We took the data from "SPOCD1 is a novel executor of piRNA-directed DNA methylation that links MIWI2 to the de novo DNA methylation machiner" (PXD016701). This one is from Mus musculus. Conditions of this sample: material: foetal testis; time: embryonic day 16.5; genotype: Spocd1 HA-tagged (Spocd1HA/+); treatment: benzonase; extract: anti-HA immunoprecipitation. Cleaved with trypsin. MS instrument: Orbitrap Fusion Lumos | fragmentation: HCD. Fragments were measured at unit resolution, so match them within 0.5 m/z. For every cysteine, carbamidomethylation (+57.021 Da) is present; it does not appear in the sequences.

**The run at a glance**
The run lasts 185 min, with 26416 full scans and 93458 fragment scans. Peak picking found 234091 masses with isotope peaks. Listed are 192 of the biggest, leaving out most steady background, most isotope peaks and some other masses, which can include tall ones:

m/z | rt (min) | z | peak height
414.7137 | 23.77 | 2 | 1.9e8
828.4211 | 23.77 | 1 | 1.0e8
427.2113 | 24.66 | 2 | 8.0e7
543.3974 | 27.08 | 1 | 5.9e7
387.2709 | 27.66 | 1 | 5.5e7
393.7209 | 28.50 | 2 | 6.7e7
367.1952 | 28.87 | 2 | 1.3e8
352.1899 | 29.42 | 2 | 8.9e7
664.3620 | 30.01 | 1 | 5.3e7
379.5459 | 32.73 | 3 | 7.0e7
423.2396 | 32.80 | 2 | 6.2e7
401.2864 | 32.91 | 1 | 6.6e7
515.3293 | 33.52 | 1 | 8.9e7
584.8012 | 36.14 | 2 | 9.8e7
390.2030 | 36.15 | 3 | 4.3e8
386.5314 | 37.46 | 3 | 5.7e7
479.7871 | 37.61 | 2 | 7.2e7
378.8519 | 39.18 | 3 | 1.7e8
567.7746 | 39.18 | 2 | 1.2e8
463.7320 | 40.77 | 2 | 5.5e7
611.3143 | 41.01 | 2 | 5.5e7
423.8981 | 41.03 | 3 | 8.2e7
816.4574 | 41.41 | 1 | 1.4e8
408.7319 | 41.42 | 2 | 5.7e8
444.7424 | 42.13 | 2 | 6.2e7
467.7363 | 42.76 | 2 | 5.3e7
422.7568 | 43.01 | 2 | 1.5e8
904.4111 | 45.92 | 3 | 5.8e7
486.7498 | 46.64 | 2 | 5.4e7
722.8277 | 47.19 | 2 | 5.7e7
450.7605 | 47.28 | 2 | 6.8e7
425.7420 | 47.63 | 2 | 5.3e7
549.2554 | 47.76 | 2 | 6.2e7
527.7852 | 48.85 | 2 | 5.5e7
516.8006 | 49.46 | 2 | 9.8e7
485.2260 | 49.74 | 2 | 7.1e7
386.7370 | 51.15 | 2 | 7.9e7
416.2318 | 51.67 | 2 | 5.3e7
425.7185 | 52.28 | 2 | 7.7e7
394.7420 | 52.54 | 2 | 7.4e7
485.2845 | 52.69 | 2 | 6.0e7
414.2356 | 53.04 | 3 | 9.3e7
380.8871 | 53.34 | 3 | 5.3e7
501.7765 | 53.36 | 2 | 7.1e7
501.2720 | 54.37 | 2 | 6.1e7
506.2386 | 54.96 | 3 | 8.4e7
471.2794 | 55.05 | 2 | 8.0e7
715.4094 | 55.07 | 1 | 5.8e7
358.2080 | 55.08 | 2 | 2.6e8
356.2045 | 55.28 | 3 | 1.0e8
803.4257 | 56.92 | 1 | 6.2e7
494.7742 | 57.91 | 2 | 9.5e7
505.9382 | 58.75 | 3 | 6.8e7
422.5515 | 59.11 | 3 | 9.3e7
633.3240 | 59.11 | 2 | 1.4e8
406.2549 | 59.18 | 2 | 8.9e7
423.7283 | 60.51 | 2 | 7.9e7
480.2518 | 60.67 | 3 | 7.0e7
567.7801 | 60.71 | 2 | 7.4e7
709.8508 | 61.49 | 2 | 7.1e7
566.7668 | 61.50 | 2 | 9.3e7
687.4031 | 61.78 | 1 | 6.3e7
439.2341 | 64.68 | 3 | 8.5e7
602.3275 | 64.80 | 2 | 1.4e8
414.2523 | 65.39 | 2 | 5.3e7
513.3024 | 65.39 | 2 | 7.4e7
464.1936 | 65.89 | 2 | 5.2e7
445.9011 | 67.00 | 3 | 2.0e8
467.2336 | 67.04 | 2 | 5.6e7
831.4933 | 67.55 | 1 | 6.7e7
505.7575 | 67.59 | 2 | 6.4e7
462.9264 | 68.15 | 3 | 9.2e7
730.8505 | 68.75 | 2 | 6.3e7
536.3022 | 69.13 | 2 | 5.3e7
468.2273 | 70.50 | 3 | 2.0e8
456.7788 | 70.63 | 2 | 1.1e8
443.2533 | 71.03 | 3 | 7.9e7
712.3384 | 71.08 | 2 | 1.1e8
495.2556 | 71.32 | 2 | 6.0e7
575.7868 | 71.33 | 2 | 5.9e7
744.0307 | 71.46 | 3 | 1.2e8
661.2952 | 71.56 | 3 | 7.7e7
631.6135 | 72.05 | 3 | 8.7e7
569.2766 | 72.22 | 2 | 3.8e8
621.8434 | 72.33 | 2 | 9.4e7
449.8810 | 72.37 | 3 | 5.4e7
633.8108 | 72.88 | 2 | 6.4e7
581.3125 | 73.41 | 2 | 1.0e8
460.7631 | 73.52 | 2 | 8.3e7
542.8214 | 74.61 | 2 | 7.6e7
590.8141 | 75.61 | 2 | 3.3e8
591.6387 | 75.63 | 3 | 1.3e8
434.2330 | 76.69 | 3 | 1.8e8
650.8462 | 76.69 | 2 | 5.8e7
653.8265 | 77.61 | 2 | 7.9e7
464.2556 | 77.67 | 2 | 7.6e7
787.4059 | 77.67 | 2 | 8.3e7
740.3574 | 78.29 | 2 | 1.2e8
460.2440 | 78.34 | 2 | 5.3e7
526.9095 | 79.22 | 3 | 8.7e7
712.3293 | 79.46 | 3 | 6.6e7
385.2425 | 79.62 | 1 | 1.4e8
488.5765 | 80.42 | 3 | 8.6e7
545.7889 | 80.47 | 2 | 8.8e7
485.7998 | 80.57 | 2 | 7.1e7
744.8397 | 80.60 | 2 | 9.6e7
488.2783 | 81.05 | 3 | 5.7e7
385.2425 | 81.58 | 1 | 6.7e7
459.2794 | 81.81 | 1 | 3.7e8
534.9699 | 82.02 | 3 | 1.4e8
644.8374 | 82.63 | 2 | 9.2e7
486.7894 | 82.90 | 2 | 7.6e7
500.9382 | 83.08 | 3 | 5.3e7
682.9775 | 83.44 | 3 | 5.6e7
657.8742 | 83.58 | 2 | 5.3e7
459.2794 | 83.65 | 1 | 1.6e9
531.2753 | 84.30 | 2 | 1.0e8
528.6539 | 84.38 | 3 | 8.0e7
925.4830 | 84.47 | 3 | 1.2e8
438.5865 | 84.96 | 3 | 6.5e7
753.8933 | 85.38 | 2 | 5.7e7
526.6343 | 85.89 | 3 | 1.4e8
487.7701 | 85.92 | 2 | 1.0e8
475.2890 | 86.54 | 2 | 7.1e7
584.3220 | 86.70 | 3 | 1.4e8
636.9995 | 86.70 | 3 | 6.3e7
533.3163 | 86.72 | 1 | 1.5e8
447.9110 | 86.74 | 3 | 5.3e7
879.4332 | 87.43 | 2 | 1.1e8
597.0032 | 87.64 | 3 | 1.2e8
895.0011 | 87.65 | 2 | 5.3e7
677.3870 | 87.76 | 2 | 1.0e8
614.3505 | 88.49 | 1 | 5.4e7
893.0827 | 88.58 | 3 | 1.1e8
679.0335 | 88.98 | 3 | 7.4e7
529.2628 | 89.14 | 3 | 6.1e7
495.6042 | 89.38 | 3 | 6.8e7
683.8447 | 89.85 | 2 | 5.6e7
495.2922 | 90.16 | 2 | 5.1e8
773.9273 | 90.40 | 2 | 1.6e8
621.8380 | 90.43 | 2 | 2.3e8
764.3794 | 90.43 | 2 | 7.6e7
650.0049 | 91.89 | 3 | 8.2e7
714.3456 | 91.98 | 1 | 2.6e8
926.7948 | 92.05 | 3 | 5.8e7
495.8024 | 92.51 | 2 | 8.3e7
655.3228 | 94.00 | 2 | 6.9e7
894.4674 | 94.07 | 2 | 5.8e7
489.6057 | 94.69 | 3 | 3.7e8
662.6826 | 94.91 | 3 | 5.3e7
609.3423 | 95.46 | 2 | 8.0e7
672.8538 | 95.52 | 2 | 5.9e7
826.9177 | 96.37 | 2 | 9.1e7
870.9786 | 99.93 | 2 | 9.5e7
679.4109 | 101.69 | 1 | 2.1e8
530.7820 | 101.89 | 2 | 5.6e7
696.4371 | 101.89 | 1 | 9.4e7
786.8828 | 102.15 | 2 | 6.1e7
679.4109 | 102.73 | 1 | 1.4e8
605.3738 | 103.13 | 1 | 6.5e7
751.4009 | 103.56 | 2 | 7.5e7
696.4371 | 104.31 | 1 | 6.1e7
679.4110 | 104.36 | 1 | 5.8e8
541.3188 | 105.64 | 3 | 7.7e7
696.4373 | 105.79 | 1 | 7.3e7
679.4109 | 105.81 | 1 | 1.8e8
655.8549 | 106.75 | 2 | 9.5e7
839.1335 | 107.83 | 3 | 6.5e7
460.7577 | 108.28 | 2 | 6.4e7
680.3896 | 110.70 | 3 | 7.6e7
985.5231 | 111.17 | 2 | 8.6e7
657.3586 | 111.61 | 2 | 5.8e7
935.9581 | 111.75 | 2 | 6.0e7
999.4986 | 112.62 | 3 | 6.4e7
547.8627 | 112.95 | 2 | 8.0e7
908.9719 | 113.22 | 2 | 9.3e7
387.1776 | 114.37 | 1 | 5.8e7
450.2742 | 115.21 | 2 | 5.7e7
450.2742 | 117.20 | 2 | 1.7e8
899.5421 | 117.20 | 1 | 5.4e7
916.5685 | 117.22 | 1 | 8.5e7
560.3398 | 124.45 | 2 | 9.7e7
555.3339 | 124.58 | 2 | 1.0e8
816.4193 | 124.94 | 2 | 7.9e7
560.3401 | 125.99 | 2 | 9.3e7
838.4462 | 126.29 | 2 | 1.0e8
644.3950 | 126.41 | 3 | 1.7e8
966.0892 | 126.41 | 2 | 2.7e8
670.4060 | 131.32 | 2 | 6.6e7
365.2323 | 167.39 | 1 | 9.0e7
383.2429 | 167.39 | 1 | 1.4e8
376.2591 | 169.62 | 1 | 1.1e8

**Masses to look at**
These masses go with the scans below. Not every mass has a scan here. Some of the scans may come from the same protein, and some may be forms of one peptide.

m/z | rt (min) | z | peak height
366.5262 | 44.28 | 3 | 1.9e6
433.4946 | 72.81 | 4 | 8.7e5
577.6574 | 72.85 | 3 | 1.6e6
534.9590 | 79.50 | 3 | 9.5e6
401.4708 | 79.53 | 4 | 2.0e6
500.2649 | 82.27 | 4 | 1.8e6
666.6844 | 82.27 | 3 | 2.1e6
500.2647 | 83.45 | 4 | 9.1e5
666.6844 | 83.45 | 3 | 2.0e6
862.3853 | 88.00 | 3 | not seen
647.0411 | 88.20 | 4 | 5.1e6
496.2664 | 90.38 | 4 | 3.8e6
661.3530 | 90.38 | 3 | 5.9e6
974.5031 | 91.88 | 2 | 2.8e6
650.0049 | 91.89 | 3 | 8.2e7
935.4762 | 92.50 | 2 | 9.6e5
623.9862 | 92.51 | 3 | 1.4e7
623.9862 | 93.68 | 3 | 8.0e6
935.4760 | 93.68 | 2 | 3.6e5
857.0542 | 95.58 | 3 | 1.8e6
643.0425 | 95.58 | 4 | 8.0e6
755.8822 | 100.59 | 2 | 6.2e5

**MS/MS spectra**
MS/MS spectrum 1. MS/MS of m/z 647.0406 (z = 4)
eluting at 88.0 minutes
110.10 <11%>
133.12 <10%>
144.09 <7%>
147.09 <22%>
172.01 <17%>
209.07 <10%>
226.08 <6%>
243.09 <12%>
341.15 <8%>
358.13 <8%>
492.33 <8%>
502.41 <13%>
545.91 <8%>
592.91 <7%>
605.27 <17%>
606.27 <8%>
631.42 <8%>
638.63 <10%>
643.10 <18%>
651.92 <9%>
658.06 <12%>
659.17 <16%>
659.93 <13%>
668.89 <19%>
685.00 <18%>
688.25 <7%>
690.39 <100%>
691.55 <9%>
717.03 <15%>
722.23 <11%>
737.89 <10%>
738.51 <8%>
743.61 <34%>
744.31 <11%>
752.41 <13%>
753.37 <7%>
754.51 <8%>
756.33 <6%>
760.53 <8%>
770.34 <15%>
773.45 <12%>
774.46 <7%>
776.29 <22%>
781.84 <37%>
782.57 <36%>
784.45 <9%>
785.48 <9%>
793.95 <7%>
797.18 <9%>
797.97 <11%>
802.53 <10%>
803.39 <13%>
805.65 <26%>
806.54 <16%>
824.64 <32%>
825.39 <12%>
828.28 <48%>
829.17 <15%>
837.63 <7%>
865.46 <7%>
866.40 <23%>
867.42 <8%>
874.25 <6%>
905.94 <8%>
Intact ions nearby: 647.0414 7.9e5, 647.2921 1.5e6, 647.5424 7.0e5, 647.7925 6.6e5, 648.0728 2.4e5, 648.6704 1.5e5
Peptide: NGADCPCHQLDNLSHNFLIM(ox)GR
Conf.: confident
Lower-ranked matches: none
From: Secreted frizzled-related protein 1 (Sfrp1, Q8C4U3)
Assignments: {"690.39": "y17^3", "781.84": "y19^3", "743.61": "y18^3", "824.64": "y21^3", "805.65": "y20^3", "866.40": "y7", "172.01": "b2", "605.27": "y5", "659.17": "y11^2", "717.03": "y12^2", "502.41": "y8^2", "752.41": "y6", "243.09": "b3", "773.45": "y13^2", "110.10": "imm. H", "358.13": "b4", "606.27": "y5 M+1", "905.94": "y15^2", "492.33": "y4", "545.91": "y9^2", "341.15": "b4-NH3", "867.42": "y7 M+1", "837.63": "y14^2", "753.37": "y6 M+1", "144.09": "a2", "226.08": "b3-NH3"}

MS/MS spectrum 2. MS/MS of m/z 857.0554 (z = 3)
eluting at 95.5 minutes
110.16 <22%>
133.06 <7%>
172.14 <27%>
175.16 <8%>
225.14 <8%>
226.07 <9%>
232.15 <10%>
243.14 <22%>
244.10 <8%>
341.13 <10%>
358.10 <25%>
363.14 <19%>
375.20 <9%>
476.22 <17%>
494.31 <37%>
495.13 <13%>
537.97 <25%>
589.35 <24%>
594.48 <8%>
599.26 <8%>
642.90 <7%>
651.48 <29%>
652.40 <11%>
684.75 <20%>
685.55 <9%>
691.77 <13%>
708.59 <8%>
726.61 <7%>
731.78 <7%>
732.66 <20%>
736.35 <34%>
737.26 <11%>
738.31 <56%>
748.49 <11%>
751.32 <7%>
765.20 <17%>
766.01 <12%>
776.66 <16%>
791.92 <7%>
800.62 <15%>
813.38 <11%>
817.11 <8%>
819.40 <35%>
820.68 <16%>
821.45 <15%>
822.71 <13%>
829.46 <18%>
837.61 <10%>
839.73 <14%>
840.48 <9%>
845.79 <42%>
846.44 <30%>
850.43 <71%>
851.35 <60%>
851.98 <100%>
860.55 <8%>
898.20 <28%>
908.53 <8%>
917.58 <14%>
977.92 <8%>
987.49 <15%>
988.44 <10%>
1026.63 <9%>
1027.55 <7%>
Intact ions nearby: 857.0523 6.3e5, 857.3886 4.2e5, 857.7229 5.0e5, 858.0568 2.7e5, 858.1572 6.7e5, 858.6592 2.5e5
Compared with scan 1, this peptide measures about 15.99 Da lighter. Recurring here: scan 1's b2, b3 and b4. Shifted by that mass, divided by the ion's charge: that scan's y4 to 476.22, y5 to 589.35, y6 to 736.35, y7 to 850.43, y8^2 to 494.31.
Peptide: NGADCPCHQLDNLSHNFLIMGR
Conf.: confident
Lower-ranked matches: none
From: Secreted frizzled-related protein 1 (Sfrp1, Q8C4U3)
Assignments: {"850.43": "y7", "738.31": "y18^3", "494.31": "y8^2", "819.40": "y21^3", "736.35": "y6", "651.48": "y11^2", "898.20": "y15^2", "172.14": "b2", "537.97": "y9^2", "358.10": "b4", "589.35": "y5", "110.16": "imm. H", "243.14": "b3", "363.14": "y3", "829.46": "y14^2", "476.22": "y4", "776.66": "y19^3", "987.49": "y8", "917.58": "b16^2", "691.77": "b12^2", "737.26": "y6 M+1", "748.49": "b13^2", "988.44": "y8 M+1", "232.15": "y2", "1026.63": "y17^2", "226.07": "b3-NH3", "860.55": "b15^2", "594.48": "y10^2", "225.14": "b3-H2O", "175.16": "y1", "599.26": "y15^3", "908.53": "b16-H2O^2", "977.92": "y16^2", "791.92": "b14^2"}

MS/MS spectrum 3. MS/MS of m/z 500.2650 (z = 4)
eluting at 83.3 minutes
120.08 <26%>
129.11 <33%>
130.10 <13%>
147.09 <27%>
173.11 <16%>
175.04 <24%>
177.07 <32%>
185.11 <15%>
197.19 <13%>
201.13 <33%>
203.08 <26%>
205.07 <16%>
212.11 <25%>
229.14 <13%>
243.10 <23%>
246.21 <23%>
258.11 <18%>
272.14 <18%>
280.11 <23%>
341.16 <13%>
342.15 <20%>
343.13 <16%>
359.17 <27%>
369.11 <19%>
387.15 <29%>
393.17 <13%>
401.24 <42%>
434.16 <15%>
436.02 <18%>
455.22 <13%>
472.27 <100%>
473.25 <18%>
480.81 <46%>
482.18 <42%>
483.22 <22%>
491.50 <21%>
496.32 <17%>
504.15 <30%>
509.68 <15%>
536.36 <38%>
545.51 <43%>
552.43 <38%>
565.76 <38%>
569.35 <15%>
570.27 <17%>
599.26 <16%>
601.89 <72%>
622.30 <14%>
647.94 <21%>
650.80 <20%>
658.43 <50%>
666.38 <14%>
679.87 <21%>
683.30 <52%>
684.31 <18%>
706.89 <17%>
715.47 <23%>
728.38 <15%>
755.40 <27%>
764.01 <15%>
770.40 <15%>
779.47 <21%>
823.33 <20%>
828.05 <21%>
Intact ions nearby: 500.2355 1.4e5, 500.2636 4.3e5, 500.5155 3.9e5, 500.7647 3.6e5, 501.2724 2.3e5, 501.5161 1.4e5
Peptide: KMVLPNLLEHETM(ox)AEVK
Conf.: confident
Lower-ranked matches: none
From: Secreted frizzled-related protein 1 (Sfrp1, Q8C4U3)
Assignments: {"472.27": "b4", "601.89": "y10^2", "683.30": "b6", "658.43": "y11^2", "480.81": "y8^2", "545.51": "y9^2", "129.11": "y1-H2O", "147.09": "y1", "359.17": "b3", "243.10": "b2-NH3", "715.47": "y12^2", "246.21": "y2", "779.47": "b7-NH3", "823.33": "y7", "342.15": "b3-NH3 or b6^2", "684.31": "b6 M+1", "473.25": "b4 M+1", "569.35": "b5", "764.01": "y13^2", "666.38": "b6-NH3", "229.14": "y2-NH3", "455.22": "b8^2 or b4-NH3", "341.16": "b3-H2O"}

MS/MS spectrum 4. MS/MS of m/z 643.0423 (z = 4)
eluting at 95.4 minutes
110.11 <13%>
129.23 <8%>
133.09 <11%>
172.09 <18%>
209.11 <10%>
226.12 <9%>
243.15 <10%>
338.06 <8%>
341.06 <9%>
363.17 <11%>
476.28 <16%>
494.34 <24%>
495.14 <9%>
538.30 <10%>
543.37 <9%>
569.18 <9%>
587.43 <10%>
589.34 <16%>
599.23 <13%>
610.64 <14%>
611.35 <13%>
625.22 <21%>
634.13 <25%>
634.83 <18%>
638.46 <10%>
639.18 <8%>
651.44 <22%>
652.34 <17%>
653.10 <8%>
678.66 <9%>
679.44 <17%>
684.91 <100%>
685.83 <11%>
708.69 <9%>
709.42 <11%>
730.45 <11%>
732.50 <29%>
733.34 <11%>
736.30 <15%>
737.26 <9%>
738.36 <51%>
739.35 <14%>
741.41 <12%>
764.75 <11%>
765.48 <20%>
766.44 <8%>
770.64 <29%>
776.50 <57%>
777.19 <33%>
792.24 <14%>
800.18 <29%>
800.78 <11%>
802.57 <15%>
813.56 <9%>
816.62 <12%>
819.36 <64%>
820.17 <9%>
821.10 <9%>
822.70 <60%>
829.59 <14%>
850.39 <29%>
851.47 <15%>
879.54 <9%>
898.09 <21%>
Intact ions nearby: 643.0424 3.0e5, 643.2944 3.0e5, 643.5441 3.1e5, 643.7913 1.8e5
Same neutral mass as scan 2, in a different charge state and at about the same time. The peaks in common include that scan's y5, y7, y11^2, y14^2, y15^2, y18^3, y19^3 and y21^3.
Peptide: NGADCPCHQLDNLSHNFLIMGR
Conf.: confident
Lower-ranked matches: none
From: Secreted frizzled-related protein 1 (Sfrp1, Q8C4U3)
Assignments: {"684.91": "y17^3", "819.36": "y21^3", "776.50": "y19^3", "738.36": "y18^3", "850.39": "y7", "651.44": "y11^2", "898.09": "y15^2", "765.48": "y13^2", "172.09": "b2", "634.83": "b11^2", "589.34": "y5", "476.28": "y4", "736.30": "y6 or b19^3", "851.47": "y7 M+1", "829.59": "y14^2", "110.11": "imm. H", "363.17": "y3", "243.15": "b3", "226.12": "b3-NH3", "341.06": "b4-NH3"}

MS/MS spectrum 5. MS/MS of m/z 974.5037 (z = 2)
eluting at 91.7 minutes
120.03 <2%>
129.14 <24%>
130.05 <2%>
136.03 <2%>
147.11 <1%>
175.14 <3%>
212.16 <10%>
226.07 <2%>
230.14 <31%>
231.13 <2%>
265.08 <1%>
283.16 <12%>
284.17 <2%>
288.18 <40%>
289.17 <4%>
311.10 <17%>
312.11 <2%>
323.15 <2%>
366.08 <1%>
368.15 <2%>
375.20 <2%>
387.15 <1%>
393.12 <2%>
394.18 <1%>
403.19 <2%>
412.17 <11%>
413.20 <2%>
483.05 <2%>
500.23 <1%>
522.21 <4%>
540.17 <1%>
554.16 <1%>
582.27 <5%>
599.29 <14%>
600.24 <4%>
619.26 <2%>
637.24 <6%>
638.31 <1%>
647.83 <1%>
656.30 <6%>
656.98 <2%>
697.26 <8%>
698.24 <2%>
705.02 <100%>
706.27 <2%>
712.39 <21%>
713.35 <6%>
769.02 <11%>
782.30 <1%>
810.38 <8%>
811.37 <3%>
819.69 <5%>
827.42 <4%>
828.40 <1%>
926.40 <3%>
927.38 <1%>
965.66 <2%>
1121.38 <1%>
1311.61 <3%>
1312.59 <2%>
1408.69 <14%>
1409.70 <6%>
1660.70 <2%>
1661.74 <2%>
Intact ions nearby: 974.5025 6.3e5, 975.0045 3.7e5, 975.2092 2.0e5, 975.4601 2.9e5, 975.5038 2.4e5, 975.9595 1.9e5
Peptide: FYTKPPQCVDIPVDLR
Conf.: confident
Lower-ranked matches: none
From: Secreted frizzled-related protein 1 (Sfrp1, Q8C4U3)
Assignments: {"705.02": "y12^2", "288.18": "y2", "712.39": "y6", "311.10": "b2", "599.29": "y5", "1408.69": "y12", "283.16": "a2", "769.02": "y13^2", "412.17": "b3", "1409.70": "y12 M+1", "656.30": "y11^2", "713.35": "y6 M+1", "637.24": "b5", "582.27": "y5-NH3", "819.69": "y14^2", "827.42": "y7", "522.21": "b4-H2O", "600.24": "y5 M+1", "175.14": "y1", "926.40": "y8", "1311.61": "y11", "413.20": "b3 M+1", "136.03": "imm. Y", "619.26": "b5-H2O", "706.27": "a6", "403.19": "y3", "1312.59": "y11 M+1", "638.31": "b5 M+1", "828.40": "y7 M+1", "927.38": "y8 M+1"}

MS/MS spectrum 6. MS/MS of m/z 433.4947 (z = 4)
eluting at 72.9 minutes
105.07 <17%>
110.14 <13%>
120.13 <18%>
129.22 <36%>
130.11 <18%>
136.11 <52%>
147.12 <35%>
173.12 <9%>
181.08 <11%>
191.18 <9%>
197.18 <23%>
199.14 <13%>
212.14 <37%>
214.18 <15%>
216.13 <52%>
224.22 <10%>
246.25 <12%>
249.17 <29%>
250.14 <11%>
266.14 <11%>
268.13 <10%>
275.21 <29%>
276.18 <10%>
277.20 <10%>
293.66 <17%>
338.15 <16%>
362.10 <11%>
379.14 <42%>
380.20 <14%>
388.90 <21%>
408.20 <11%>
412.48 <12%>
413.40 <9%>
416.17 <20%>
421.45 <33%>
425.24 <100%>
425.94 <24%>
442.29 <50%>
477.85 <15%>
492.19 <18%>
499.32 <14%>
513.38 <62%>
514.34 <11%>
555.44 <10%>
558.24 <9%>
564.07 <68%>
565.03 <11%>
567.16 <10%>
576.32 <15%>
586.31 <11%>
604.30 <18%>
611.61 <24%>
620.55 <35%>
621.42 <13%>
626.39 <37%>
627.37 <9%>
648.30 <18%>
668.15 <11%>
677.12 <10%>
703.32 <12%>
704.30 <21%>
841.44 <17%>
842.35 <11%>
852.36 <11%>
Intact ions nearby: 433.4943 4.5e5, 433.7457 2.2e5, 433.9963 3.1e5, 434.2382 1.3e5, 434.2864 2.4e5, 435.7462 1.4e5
Peptide: SQYLLTAIHKWDKK
Conf.: confident
Lower-ranked matches: none
From: Secreted frizzled-related protein 1 (Sfrp1, Q8C4U3)
Assignments: {"564.07": "y9^2", "513.38": "y8^2", "216.13": "b2", "136.11": "imm. Y", "379.14": "b3", "147.12": "y1", "620.55": "y10^2", "421.45": "y6^2", "275.21": "y2", "704.30": "y5", "492.19": "b4", "841.44": "y6", "477.85": "y7^2", "576.32": "y4", "380.20": "b3 M+1", "110.14": "imm. H", "362.10": "b3-NH3", "842.35": "y6 M+1", "677.12": "y11^2"}

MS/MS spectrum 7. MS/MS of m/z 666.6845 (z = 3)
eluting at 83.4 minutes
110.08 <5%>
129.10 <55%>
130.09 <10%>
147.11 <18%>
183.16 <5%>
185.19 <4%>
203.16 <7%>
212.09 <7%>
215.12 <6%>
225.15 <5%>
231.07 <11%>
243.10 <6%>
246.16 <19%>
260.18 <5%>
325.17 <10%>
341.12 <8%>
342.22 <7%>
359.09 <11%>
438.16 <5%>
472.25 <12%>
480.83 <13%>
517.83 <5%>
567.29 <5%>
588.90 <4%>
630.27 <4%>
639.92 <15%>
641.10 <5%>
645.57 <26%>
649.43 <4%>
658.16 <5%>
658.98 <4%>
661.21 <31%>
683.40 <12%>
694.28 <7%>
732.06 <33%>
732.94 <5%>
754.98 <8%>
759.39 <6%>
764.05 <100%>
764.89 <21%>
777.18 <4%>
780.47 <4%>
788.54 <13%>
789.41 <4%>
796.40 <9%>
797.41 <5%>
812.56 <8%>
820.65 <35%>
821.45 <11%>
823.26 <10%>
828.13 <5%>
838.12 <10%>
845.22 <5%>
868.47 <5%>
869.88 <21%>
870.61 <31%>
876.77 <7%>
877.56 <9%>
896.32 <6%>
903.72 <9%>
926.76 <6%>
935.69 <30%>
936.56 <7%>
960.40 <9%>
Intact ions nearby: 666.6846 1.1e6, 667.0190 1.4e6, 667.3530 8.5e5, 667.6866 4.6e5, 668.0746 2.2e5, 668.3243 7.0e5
Same neutral mass as scan 3, at another charge and at about the same time. Shared peaks include that scan's b3, b4, b6, y1, y2, y7, y8^2 and y13^2.
Peptide: KMVLPNLLEHETM(ox)AEVK
Conf.: confident
Lower-ranked matches: none
From: Secreted frizzled-related protein 1 (Sfrp1, Q8C4U3)
Assignments: {"764.05": "y13^2", "129.10": "y1-H2O", "820.65": "y14^2", "935.69": "y16^2", "869.88": "y15^2", "246.16": "y2", "147.11": "y1", "480.83": "y8^2", "472.25": "b4", "683.40": "b6", "359.09": "b3", "823.26": "y7", "960.40": "y8", "796.40": "b7", "341.12": "b3-H2O", "754.98": "y13-H2O^2", "812.56": "b14^2", "694.28": "y6", "243.10": "b2-NH3", "260.18": "b2", "110.08": "imm. H", "797.41": "b7 M+1"}

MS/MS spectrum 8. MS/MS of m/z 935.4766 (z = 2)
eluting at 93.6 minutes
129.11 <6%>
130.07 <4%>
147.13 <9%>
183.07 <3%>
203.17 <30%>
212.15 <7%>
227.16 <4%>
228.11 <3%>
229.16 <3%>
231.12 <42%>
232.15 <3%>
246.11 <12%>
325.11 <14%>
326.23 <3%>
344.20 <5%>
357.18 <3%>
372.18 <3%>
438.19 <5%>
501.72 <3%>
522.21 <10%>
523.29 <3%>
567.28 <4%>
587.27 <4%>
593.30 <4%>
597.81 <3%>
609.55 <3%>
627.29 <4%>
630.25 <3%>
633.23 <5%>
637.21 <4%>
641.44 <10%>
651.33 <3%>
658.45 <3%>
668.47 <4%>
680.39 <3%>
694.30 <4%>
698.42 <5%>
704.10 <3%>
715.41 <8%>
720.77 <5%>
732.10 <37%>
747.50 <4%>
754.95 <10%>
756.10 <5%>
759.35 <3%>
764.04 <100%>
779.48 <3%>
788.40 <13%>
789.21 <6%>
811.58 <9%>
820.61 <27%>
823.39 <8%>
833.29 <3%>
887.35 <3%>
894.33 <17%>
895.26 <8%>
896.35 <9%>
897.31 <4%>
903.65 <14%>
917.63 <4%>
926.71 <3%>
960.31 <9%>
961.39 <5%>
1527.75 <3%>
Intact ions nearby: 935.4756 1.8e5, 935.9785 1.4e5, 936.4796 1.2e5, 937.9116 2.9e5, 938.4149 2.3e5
Compared with scan 3, this peptide measures about 128.09 Da lighter. Recurring here: that scan's y1, y2, y7, y11^2, y12^2 and y13^2. Shifted by that mass: scan 3's b3 to 231.12 (b2 here), b4 to 344.20 (b3 here).
Peptide: MVLPNLLEHETM(ox)AEVK
Conf.: confident
Lower-ranked matches: none
From: Secreted frizzled-related protein 1 (Sfrp1, Q8C4U3)
Assignments: {"764.04": "y13^2", "231.12": "b2", "203.17": "a2", "820.61": "y14^2", "246.11": "y2", "754.95": "y13-H2O^2", "811.58": "y14-H2O^2", "147.13": "y1", "960.31": "y8", "715.41": "y12^2", "823.39": "y7", "129.11": "y1-H2O", "344.20": "b3", "961.39": "y8 M+1", "694.30": "y6", "668.47": "b6", "593.30": "y5", "658.45": "y11^2", "651.33": "b6-NH3", "357.18": "y3-H2O"}

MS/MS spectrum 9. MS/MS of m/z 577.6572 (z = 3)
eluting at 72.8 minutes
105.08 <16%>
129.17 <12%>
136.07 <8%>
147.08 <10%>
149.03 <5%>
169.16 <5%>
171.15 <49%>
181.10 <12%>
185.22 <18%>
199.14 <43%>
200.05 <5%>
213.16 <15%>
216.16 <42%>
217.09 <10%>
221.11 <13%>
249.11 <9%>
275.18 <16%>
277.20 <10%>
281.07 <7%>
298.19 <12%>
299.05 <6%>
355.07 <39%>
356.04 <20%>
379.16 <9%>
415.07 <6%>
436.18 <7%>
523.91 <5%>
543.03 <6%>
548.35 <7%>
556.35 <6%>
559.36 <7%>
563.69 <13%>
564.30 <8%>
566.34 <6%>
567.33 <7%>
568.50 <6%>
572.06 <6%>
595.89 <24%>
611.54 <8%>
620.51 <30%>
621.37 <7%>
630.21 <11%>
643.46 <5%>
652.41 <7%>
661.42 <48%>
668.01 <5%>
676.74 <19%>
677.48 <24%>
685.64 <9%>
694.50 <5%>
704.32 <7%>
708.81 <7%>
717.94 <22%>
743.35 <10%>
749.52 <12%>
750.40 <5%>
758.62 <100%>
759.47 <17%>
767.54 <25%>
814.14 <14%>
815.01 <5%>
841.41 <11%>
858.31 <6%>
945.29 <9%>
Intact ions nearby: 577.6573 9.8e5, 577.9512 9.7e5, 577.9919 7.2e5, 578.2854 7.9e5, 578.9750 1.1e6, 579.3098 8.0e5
The same neutral mass as scan 6, in a different charge state and at about the same time. Recurring here: that scan's b3, y1, y2, y5, y6, y9^2, y10^2 and y11^2.
Peptide: SQYLLTAIHKWDKK
Conf.: confident
Lower-ranked matches: none
From: Secreted frizzled-related protein 1 (Sfrp1, Q8C4U3)
Assignments: {"758.62": "y12^2", "199.14": "b2-NH3", "216.16": "b2", "620.51": "y10^2", "676.74": "y11^2", "275.18": "y2", "563.69": "y9^2", "841.41": "y6", "147.08": "y1", "379.16": "b3", "136.07": "imm. Y", "559.36": "y4-NH3", "704.32": "y5"}

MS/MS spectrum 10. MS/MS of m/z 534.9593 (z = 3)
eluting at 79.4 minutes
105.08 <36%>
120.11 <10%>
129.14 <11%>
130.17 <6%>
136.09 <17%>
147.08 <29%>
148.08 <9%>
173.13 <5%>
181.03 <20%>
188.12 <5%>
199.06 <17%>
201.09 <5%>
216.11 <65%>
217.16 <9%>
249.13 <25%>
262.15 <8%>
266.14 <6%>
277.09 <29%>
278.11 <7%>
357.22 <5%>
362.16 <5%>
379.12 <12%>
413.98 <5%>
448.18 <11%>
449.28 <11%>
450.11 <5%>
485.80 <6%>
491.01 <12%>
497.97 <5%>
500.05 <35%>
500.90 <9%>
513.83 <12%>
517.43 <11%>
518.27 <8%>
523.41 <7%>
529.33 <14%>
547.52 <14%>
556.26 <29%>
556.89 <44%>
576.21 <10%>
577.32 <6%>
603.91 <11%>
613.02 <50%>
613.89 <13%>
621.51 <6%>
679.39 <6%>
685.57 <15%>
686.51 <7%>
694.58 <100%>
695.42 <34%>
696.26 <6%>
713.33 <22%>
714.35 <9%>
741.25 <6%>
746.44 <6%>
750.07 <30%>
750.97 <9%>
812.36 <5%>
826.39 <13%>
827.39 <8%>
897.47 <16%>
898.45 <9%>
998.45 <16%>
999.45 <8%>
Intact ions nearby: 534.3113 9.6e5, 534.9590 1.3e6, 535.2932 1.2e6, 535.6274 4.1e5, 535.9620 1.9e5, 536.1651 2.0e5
Compared with scan 6, this peptide measures about 128.09 Da lighter. Shared peaks include that scan's b2, b3 and y1. Shifted by that mass, divided by the ion's charge: scan 6's y4 to 448.18 (y3 here), y5 to 576.21 (y4 here), y6 to 713.33 (y5 here), y6^2 to 357.22 (y5^2 here), y7^2 to 413.98 (y6^2 here).
Peptide: SQYLLTAIHKWDK
Conf.: confident
Lower-ranked matches: none
From: Secreted frizzled-related protein 1 (Sfrp1, Q8C4U3)
Assignments: {"694.58": "y11^2", "216.11": "b2", "613.02": "y10^2", "500.05": "y8^2", "147.08": "y1", "556.26": "y9^2", "713.33": "y5", "199.06": "b2-NH3", "136.09": "imm. Y", "897.47": "y7", "998.45": "y8", "826.39": "y6", "379.12": "b3", "603.91": "y10-H2O^2", "448.18": "y3", "129.14": "y1-H2O", "576.21": "y4", "714.35": "y5 M+1", "898.45": "y7 M+1", "999.45": "y8 M+1", "262.15": "y2", "827.39": "y6 M+1", "188.12": "a2", "357.22": "y5^2", "413.98": "y6^2", "362.16": "b3-NH3"}

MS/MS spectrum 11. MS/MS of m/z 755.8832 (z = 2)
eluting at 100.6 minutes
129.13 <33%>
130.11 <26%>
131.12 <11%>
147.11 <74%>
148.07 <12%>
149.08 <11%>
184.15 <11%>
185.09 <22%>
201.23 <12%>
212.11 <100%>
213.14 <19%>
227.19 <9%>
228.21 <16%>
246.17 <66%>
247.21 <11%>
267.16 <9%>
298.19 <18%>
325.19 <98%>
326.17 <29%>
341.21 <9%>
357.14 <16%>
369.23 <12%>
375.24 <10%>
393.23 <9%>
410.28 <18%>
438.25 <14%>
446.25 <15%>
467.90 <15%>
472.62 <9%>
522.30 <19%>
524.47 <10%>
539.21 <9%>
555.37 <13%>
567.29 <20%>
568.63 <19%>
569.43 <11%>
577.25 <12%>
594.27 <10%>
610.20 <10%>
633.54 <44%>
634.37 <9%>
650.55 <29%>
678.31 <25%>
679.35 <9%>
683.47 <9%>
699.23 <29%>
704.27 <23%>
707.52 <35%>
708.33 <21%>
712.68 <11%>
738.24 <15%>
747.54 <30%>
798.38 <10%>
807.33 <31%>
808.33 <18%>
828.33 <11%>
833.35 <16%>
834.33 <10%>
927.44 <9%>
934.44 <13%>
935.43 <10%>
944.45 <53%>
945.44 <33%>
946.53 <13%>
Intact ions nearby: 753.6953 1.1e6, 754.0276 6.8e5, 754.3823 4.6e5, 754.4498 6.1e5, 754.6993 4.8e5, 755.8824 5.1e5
Peptide: PNLLEHETMAEVK
Conf.: confident
Lower-ranked matches: none
From: Secreted frizzled-related protein 1 (Sfrp1, Q8C4U3)
Assignments: {"212.11": "b2", "325.19": "b3", "147.11": "y1", "246.17": "y2", "944.45": "y8", "633.54": "b11^2", "707.52": "y12^2", "129.13": "y1-H2O", "945.44": "y8 M+1", "807.33": "y7", "650.55": "y11^2", "678.31": "y6", "704.27": "b6", "567.29": "b5", "410.28": "a4", "808.33": "y7 M+1", "228.21": "y2-H2O", "833.35": "b7", "446.25": "y4", "438.25": "b4", "934.44": "b8", "577.25": "y5", "184.15": "a2", "935.43": "b8 M+1", "375.24": "y3", "834.33": "b7 M+1", "679.35": "y6 M+1", "927.44": "y8-NH3", "539.21": "a5"}

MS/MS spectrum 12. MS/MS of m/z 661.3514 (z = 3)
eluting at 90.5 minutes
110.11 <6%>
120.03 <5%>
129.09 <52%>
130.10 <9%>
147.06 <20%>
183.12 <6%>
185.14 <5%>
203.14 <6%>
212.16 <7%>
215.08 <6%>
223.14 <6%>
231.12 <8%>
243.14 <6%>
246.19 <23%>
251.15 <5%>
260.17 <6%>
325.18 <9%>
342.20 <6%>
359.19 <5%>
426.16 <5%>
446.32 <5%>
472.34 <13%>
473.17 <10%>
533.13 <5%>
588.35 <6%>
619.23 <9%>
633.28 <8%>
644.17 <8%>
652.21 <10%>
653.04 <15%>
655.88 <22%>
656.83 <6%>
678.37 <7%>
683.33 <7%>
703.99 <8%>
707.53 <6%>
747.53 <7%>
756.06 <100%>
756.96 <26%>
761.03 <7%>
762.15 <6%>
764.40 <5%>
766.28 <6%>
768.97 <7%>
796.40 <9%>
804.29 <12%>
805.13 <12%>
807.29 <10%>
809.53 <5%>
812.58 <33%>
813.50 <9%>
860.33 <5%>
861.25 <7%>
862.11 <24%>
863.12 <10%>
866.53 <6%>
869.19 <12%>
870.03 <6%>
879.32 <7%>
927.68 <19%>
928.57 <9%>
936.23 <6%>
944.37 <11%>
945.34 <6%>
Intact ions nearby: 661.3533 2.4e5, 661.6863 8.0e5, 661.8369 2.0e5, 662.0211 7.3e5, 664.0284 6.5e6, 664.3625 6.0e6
Against scan 3, the neutral mass is about 16.00 Da lighter. Shared peaks include that scan's b3, b4, b6, y1 and y2. Shifted by that mass, divided by the ion's charge: scan 3's y7 to 807.29, y12^2 to 707.53, y13^2 to 756.06.
Peptide: KMVLPNLLEHETMAEVK
Conf.: confident
Lower-ranked matches: none
From: Secreted frizzled-related protein 1 (Sfrp1, Q8C4U3)
Assignments: {"756.06": "y13^2", "129.09": "y1-H2O", "812.58": "y14^2", "862.11": "y15^2", "246.19": "y2", "147.06": "y1", "927.68": "y16^2", "653.04": "b11^2", "472.34": "b4", "869.19": "b15^2", "804.29": "b14^2", "944.37": "y8", "807.29": "y7", "796.40": "b7", "678.37": "y6", "683.33": "b6", "768.97": "b13^2", "110.11": "imm. H", "243.14": "b2-NH3", "707.53": "y12^2", "588.35": "b10^2", "260.17": "b2", "945.34": "y8 M+1", "359.19": "b3"}

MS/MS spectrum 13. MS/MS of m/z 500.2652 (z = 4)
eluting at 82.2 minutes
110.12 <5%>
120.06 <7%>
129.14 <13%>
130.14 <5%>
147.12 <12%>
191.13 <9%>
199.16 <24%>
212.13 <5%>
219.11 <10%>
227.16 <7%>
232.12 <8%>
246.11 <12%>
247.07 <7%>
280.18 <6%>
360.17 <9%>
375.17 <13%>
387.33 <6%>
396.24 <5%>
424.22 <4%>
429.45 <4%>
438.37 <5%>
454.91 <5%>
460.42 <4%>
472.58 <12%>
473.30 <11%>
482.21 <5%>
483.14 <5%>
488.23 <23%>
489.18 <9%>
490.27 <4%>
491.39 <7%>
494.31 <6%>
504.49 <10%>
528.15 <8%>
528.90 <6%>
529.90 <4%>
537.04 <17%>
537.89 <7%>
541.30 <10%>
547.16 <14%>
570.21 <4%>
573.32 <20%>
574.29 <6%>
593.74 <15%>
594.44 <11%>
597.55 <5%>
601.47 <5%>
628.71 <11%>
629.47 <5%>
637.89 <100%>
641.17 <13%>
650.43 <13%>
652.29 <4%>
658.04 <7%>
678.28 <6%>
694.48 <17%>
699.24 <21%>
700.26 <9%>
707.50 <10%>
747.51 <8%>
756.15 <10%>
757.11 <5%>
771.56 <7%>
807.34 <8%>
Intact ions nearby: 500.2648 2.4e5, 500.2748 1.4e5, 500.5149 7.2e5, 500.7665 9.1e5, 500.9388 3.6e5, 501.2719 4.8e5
Relative to scan 12, this peptide measures about 16.00 Da heavier. Recurring here: scan 12's y1, y2, y6, y7, y12^2 and y13^2. Shifted by that mass: scan 12's b4 to 488.23, b6 to 699.24.
Peptide: KM(ox)VLPNLLEHETMAEVK
Conf.: confident
Lower-ranked matches: none
From: Secreted frizzled-related protein 1 (Sfrp1, Q8C4U3)
Assignments: {"488.23": "b4", "699.24": "b6", "593.74": "y10^2", "650.43": "y11^2", "375.17": "y3 or b3", "147.12": "y1", "246.11": "y2", "472.58": "y8^2", "756.15": "y13^2", "504.49": "y13^3", "707.50": "y12^2", "489.18": "b4 M+1", "700.26": "b6 M+1", "528.15": "y9-H2O^2 or b9^2", "807.34": "y7", "678.28": "y6", "110.12": "imm. H"}

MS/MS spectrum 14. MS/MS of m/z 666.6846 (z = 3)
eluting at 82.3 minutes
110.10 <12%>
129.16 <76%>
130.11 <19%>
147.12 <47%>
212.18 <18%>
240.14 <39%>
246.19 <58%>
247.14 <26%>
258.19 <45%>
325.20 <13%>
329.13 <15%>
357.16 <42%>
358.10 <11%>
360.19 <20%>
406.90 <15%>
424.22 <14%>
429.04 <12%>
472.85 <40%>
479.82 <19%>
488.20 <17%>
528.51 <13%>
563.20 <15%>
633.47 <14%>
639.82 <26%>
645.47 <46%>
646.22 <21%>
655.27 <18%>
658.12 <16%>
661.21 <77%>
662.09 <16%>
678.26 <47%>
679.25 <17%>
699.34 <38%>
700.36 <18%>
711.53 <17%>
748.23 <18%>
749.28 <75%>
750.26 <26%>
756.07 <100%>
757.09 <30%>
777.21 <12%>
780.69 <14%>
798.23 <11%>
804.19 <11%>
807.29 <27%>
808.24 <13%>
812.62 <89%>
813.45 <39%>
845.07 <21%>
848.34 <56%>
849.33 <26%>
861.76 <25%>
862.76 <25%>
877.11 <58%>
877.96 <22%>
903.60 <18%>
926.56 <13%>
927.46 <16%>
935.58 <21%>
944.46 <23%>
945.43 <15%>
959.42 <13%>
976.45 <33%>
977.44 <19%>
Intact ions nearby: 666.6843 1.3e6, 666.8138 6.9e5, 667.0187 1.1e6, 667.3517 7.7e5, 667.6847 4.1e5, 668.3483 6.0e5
Same neutral mass as scan 13, at another charge and at about the same time. Recurring here: that scan's b4, b6, y1, y2, y6, y7, y8^2 and y13^2.
Peptide: KM(ox)VLPNLLEHETMAEVK
Conf.: confident
Lower-ranked matches: none
From: Secreted frizzled-related protein 1 (Sfrp1, Q8C4U3)
Assignments: {"756.07": "y13^2", "812.62": "y14^2 or b14^2", "129.16": "y1-H2O", "246.19": "y2", "877.11": "b15^2", "147.12": "y1", "678.26": "y6", "357.16": "b3-H2O or y3-H2O", "472.85": "y8^2", "699.34": "b6", "807.29": "y7", "944.46": "y8", "935.58": "y16^2", "700.36": "b6 M+1", "711.53": "b12^2", "488.20": "b4", "679.25": "y6 M+1", "406.90": "b7^2", "945.43": "y8 M+1", "808.24": "y7 M+1", "926.56": "b16^2 or y16-H2O^2", "110.10": "imm. H", "777.21": "b13^2"}

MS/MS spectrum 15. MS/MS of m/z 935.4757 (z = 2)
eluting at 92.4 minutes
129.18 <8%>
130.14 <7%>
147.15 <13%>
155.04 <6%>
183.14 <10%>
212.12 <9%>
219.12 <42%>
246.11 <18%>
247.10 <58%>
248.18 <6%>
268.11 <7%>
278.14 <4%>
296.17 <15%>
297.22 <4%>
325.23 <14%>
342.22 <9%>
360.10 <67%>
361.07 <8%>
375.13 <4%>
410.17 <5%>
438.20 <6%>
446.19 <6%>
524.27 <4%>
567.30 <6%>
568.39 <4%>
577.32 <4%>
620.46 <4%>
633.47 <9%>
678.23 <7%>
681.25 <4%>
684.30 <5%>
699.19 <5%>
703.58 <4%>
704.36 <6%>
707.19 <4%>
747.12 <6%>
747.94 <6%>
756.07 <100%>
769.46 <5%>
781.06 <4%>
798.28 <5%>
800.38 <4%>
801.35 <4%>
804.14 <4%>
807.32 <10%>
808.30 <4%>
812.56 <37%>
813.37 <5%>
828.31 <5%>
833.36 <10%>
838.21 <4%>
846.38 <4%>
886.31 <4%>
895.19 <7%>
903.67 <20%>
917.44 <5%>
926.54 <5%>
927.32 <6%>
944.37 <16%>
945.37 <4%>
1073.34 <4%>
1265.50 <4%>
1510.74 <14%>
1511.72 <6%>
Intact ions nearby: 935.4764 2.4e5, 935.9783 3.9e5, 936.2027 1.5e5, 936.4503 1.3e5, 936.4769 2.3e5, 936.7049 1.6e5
Relative to scan 13, the neutral mass is about 128.09 Da lighter. Recurring here: scan 13's y1, y2, y6, y7, y12^2 and y13^2. Shifted by that mass: scan 13's b4 to 360.10 (b3 here).
Peptide: M(ox)VLPNLLEHETMAEVK
Conf.: confident
Lower-ranked matches: none
From: Secreted frizzled-related protein 1 (Sfrp1, Q8C4U3)
Assignments: {"756.07": "y13^2", "360.10": "b3", "247.10": "b2", "219.12": "a2", "812.56": "y14^2", "246.11": "y2", "944.37": "y8", "1510.74": "y13", "147.15": "y1", "807.32": "y7", "342.22": "b3-H2O", "129.18": "y1-H2O", "361.07": "b3 M+1", "678.23": "y6", "1511.72": "y13 M+1", "446.19": "y4", "927.32": "y8-NH3", "684.30": "b6", "769.46": "a7", "1073.34": "y9", "375.13": "y3", "945.37": "y8 M+1", "577.32": "y5", "808.30": "y7 M+1", "707.19": "y12^2"}

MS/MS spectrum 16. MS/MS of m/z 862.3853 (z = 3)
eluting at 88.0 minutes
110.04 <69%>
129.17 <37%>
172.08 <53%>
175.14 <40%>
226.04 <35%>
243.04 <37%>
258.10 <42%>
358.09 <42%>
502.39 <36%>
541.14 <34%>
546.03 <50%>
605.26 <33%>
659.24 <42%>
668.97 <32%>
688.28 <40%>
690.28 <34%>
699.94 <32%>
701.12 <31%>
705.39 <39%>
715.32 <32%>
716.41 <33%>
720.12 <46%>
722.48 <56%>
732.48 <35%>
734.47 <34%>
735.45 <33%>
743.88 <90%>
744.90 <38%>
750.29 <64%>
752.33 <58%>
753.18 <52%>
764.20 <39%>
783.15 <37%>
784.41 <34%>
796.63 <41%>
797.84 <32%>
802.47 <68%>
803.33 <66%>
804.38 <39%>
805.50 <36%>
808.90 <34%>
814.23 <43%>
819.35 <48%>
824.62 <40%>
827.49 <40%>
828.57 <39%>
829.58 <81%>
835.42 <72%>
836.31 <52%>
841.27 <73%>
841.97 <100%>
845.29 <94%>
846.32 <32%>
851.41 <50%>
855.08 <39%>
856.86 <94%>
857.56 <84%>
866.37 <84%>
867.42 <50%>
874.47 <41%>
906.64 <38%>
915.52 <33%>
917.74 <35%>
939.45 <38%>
Same neutral mass as scan 1, at another charge and at about the same time. The peaks in common include that scan's b2, b3, b4, y5, y6, y7 and y11^2.
Peptide: NGADCPCHQLDNLSHNFLIM(ox)GR
Conf.: confident
Lower-ranked matches: none
From: Secreted frizzled-related protein 1 (Sfrp1, Q8C4U3)
Assignments: {"866.37": "y7", "110.04": "imm. H", "752.33": "y6", "172.08": "b2", "867.42": "y7 M+1", "659.24": "y11^2", "358.09": "b4", "175.14": "y1", "243.04": "b3", "605.26": "y5"}

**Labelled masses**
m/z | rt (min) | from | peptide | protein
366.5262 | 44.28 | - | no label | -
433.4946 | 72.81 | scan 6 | SQYLLTAIHKWDKK | Sfrp1
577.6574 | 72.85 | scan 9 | SQYLLTAIHKWDKK | Sfrp1
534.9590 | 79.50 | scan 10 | SQYLLTAIHKWDK | Sfrp1
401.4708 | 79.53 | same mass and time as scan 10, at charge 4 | SQYLLTAIHKWDK | Sfrp1
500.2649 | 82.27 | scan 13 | KM(ox)VLPNLLEHETMAEVK | Sfrp1
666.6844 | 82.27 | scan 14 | KM(ox)VLPNLLEHETMAEVK | Sfrp1
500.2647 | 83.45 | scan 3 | KMVLPNLLEHETM(ox)AEVK | Sfrp1
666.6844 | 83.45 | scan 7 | KMVLPNLLEHETM(ox)AEVK | Sfrp1
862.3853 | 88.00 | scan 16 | NGADCPCHQLDNLSHNFLIM(ox)GR | Sfrp1
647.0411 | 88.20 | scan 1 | NGADCPCHQLDNLSHNFLIM(ox)GR | Sfrp1
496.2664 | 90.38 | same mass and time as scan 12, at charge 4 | KMVLPNLLEHETMAEVK | Sfrp1
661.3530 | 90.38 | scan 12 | KMVLPNLLEHETMAEVK | Sfrp1
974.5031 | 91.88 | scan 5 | FYTKPPQCVDIPVDLR | Sfrp1
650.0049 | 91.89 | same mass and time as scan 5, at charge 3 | FYTKPPQCVDIPVDLR | Sfrp1
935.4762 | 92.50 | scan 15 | M(ox)VLPNLLEHETMAEVK | Sfrp1
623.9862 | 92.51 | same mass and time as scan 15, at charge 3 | M(ox)VLPNLLEHETMAEVK | Sfrp1
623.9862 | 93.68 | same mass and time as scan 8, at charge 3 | MVLPNLLEHETM(ox)AEVK | Sfrp1
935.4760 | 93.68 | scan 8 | MVLPNLLEHETM(ox)AEVK | Sfrp1
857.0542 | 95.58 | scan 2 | NGADCPCHQLDNLSHNFLIMGR | Sfrp1
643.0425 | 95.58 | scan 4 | NGADCPCHQLDNLSHNFLIMGR | Sfrp1
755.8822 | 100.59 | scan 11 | PNLLEHETMAEVK | Sfrp1

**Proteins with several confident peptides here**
- Scans 1, 2, 3, 4, 5, 6, 7, 8, 9, 10, 11, 12, 13, 14, 15 and 16: 7 peptides of Secreted frizzled-related protein 1 (Sfrp1, Q8C4U3). These scans cover residues 51-66, 75-91, 252-273 and 277-290 of its 314 residues.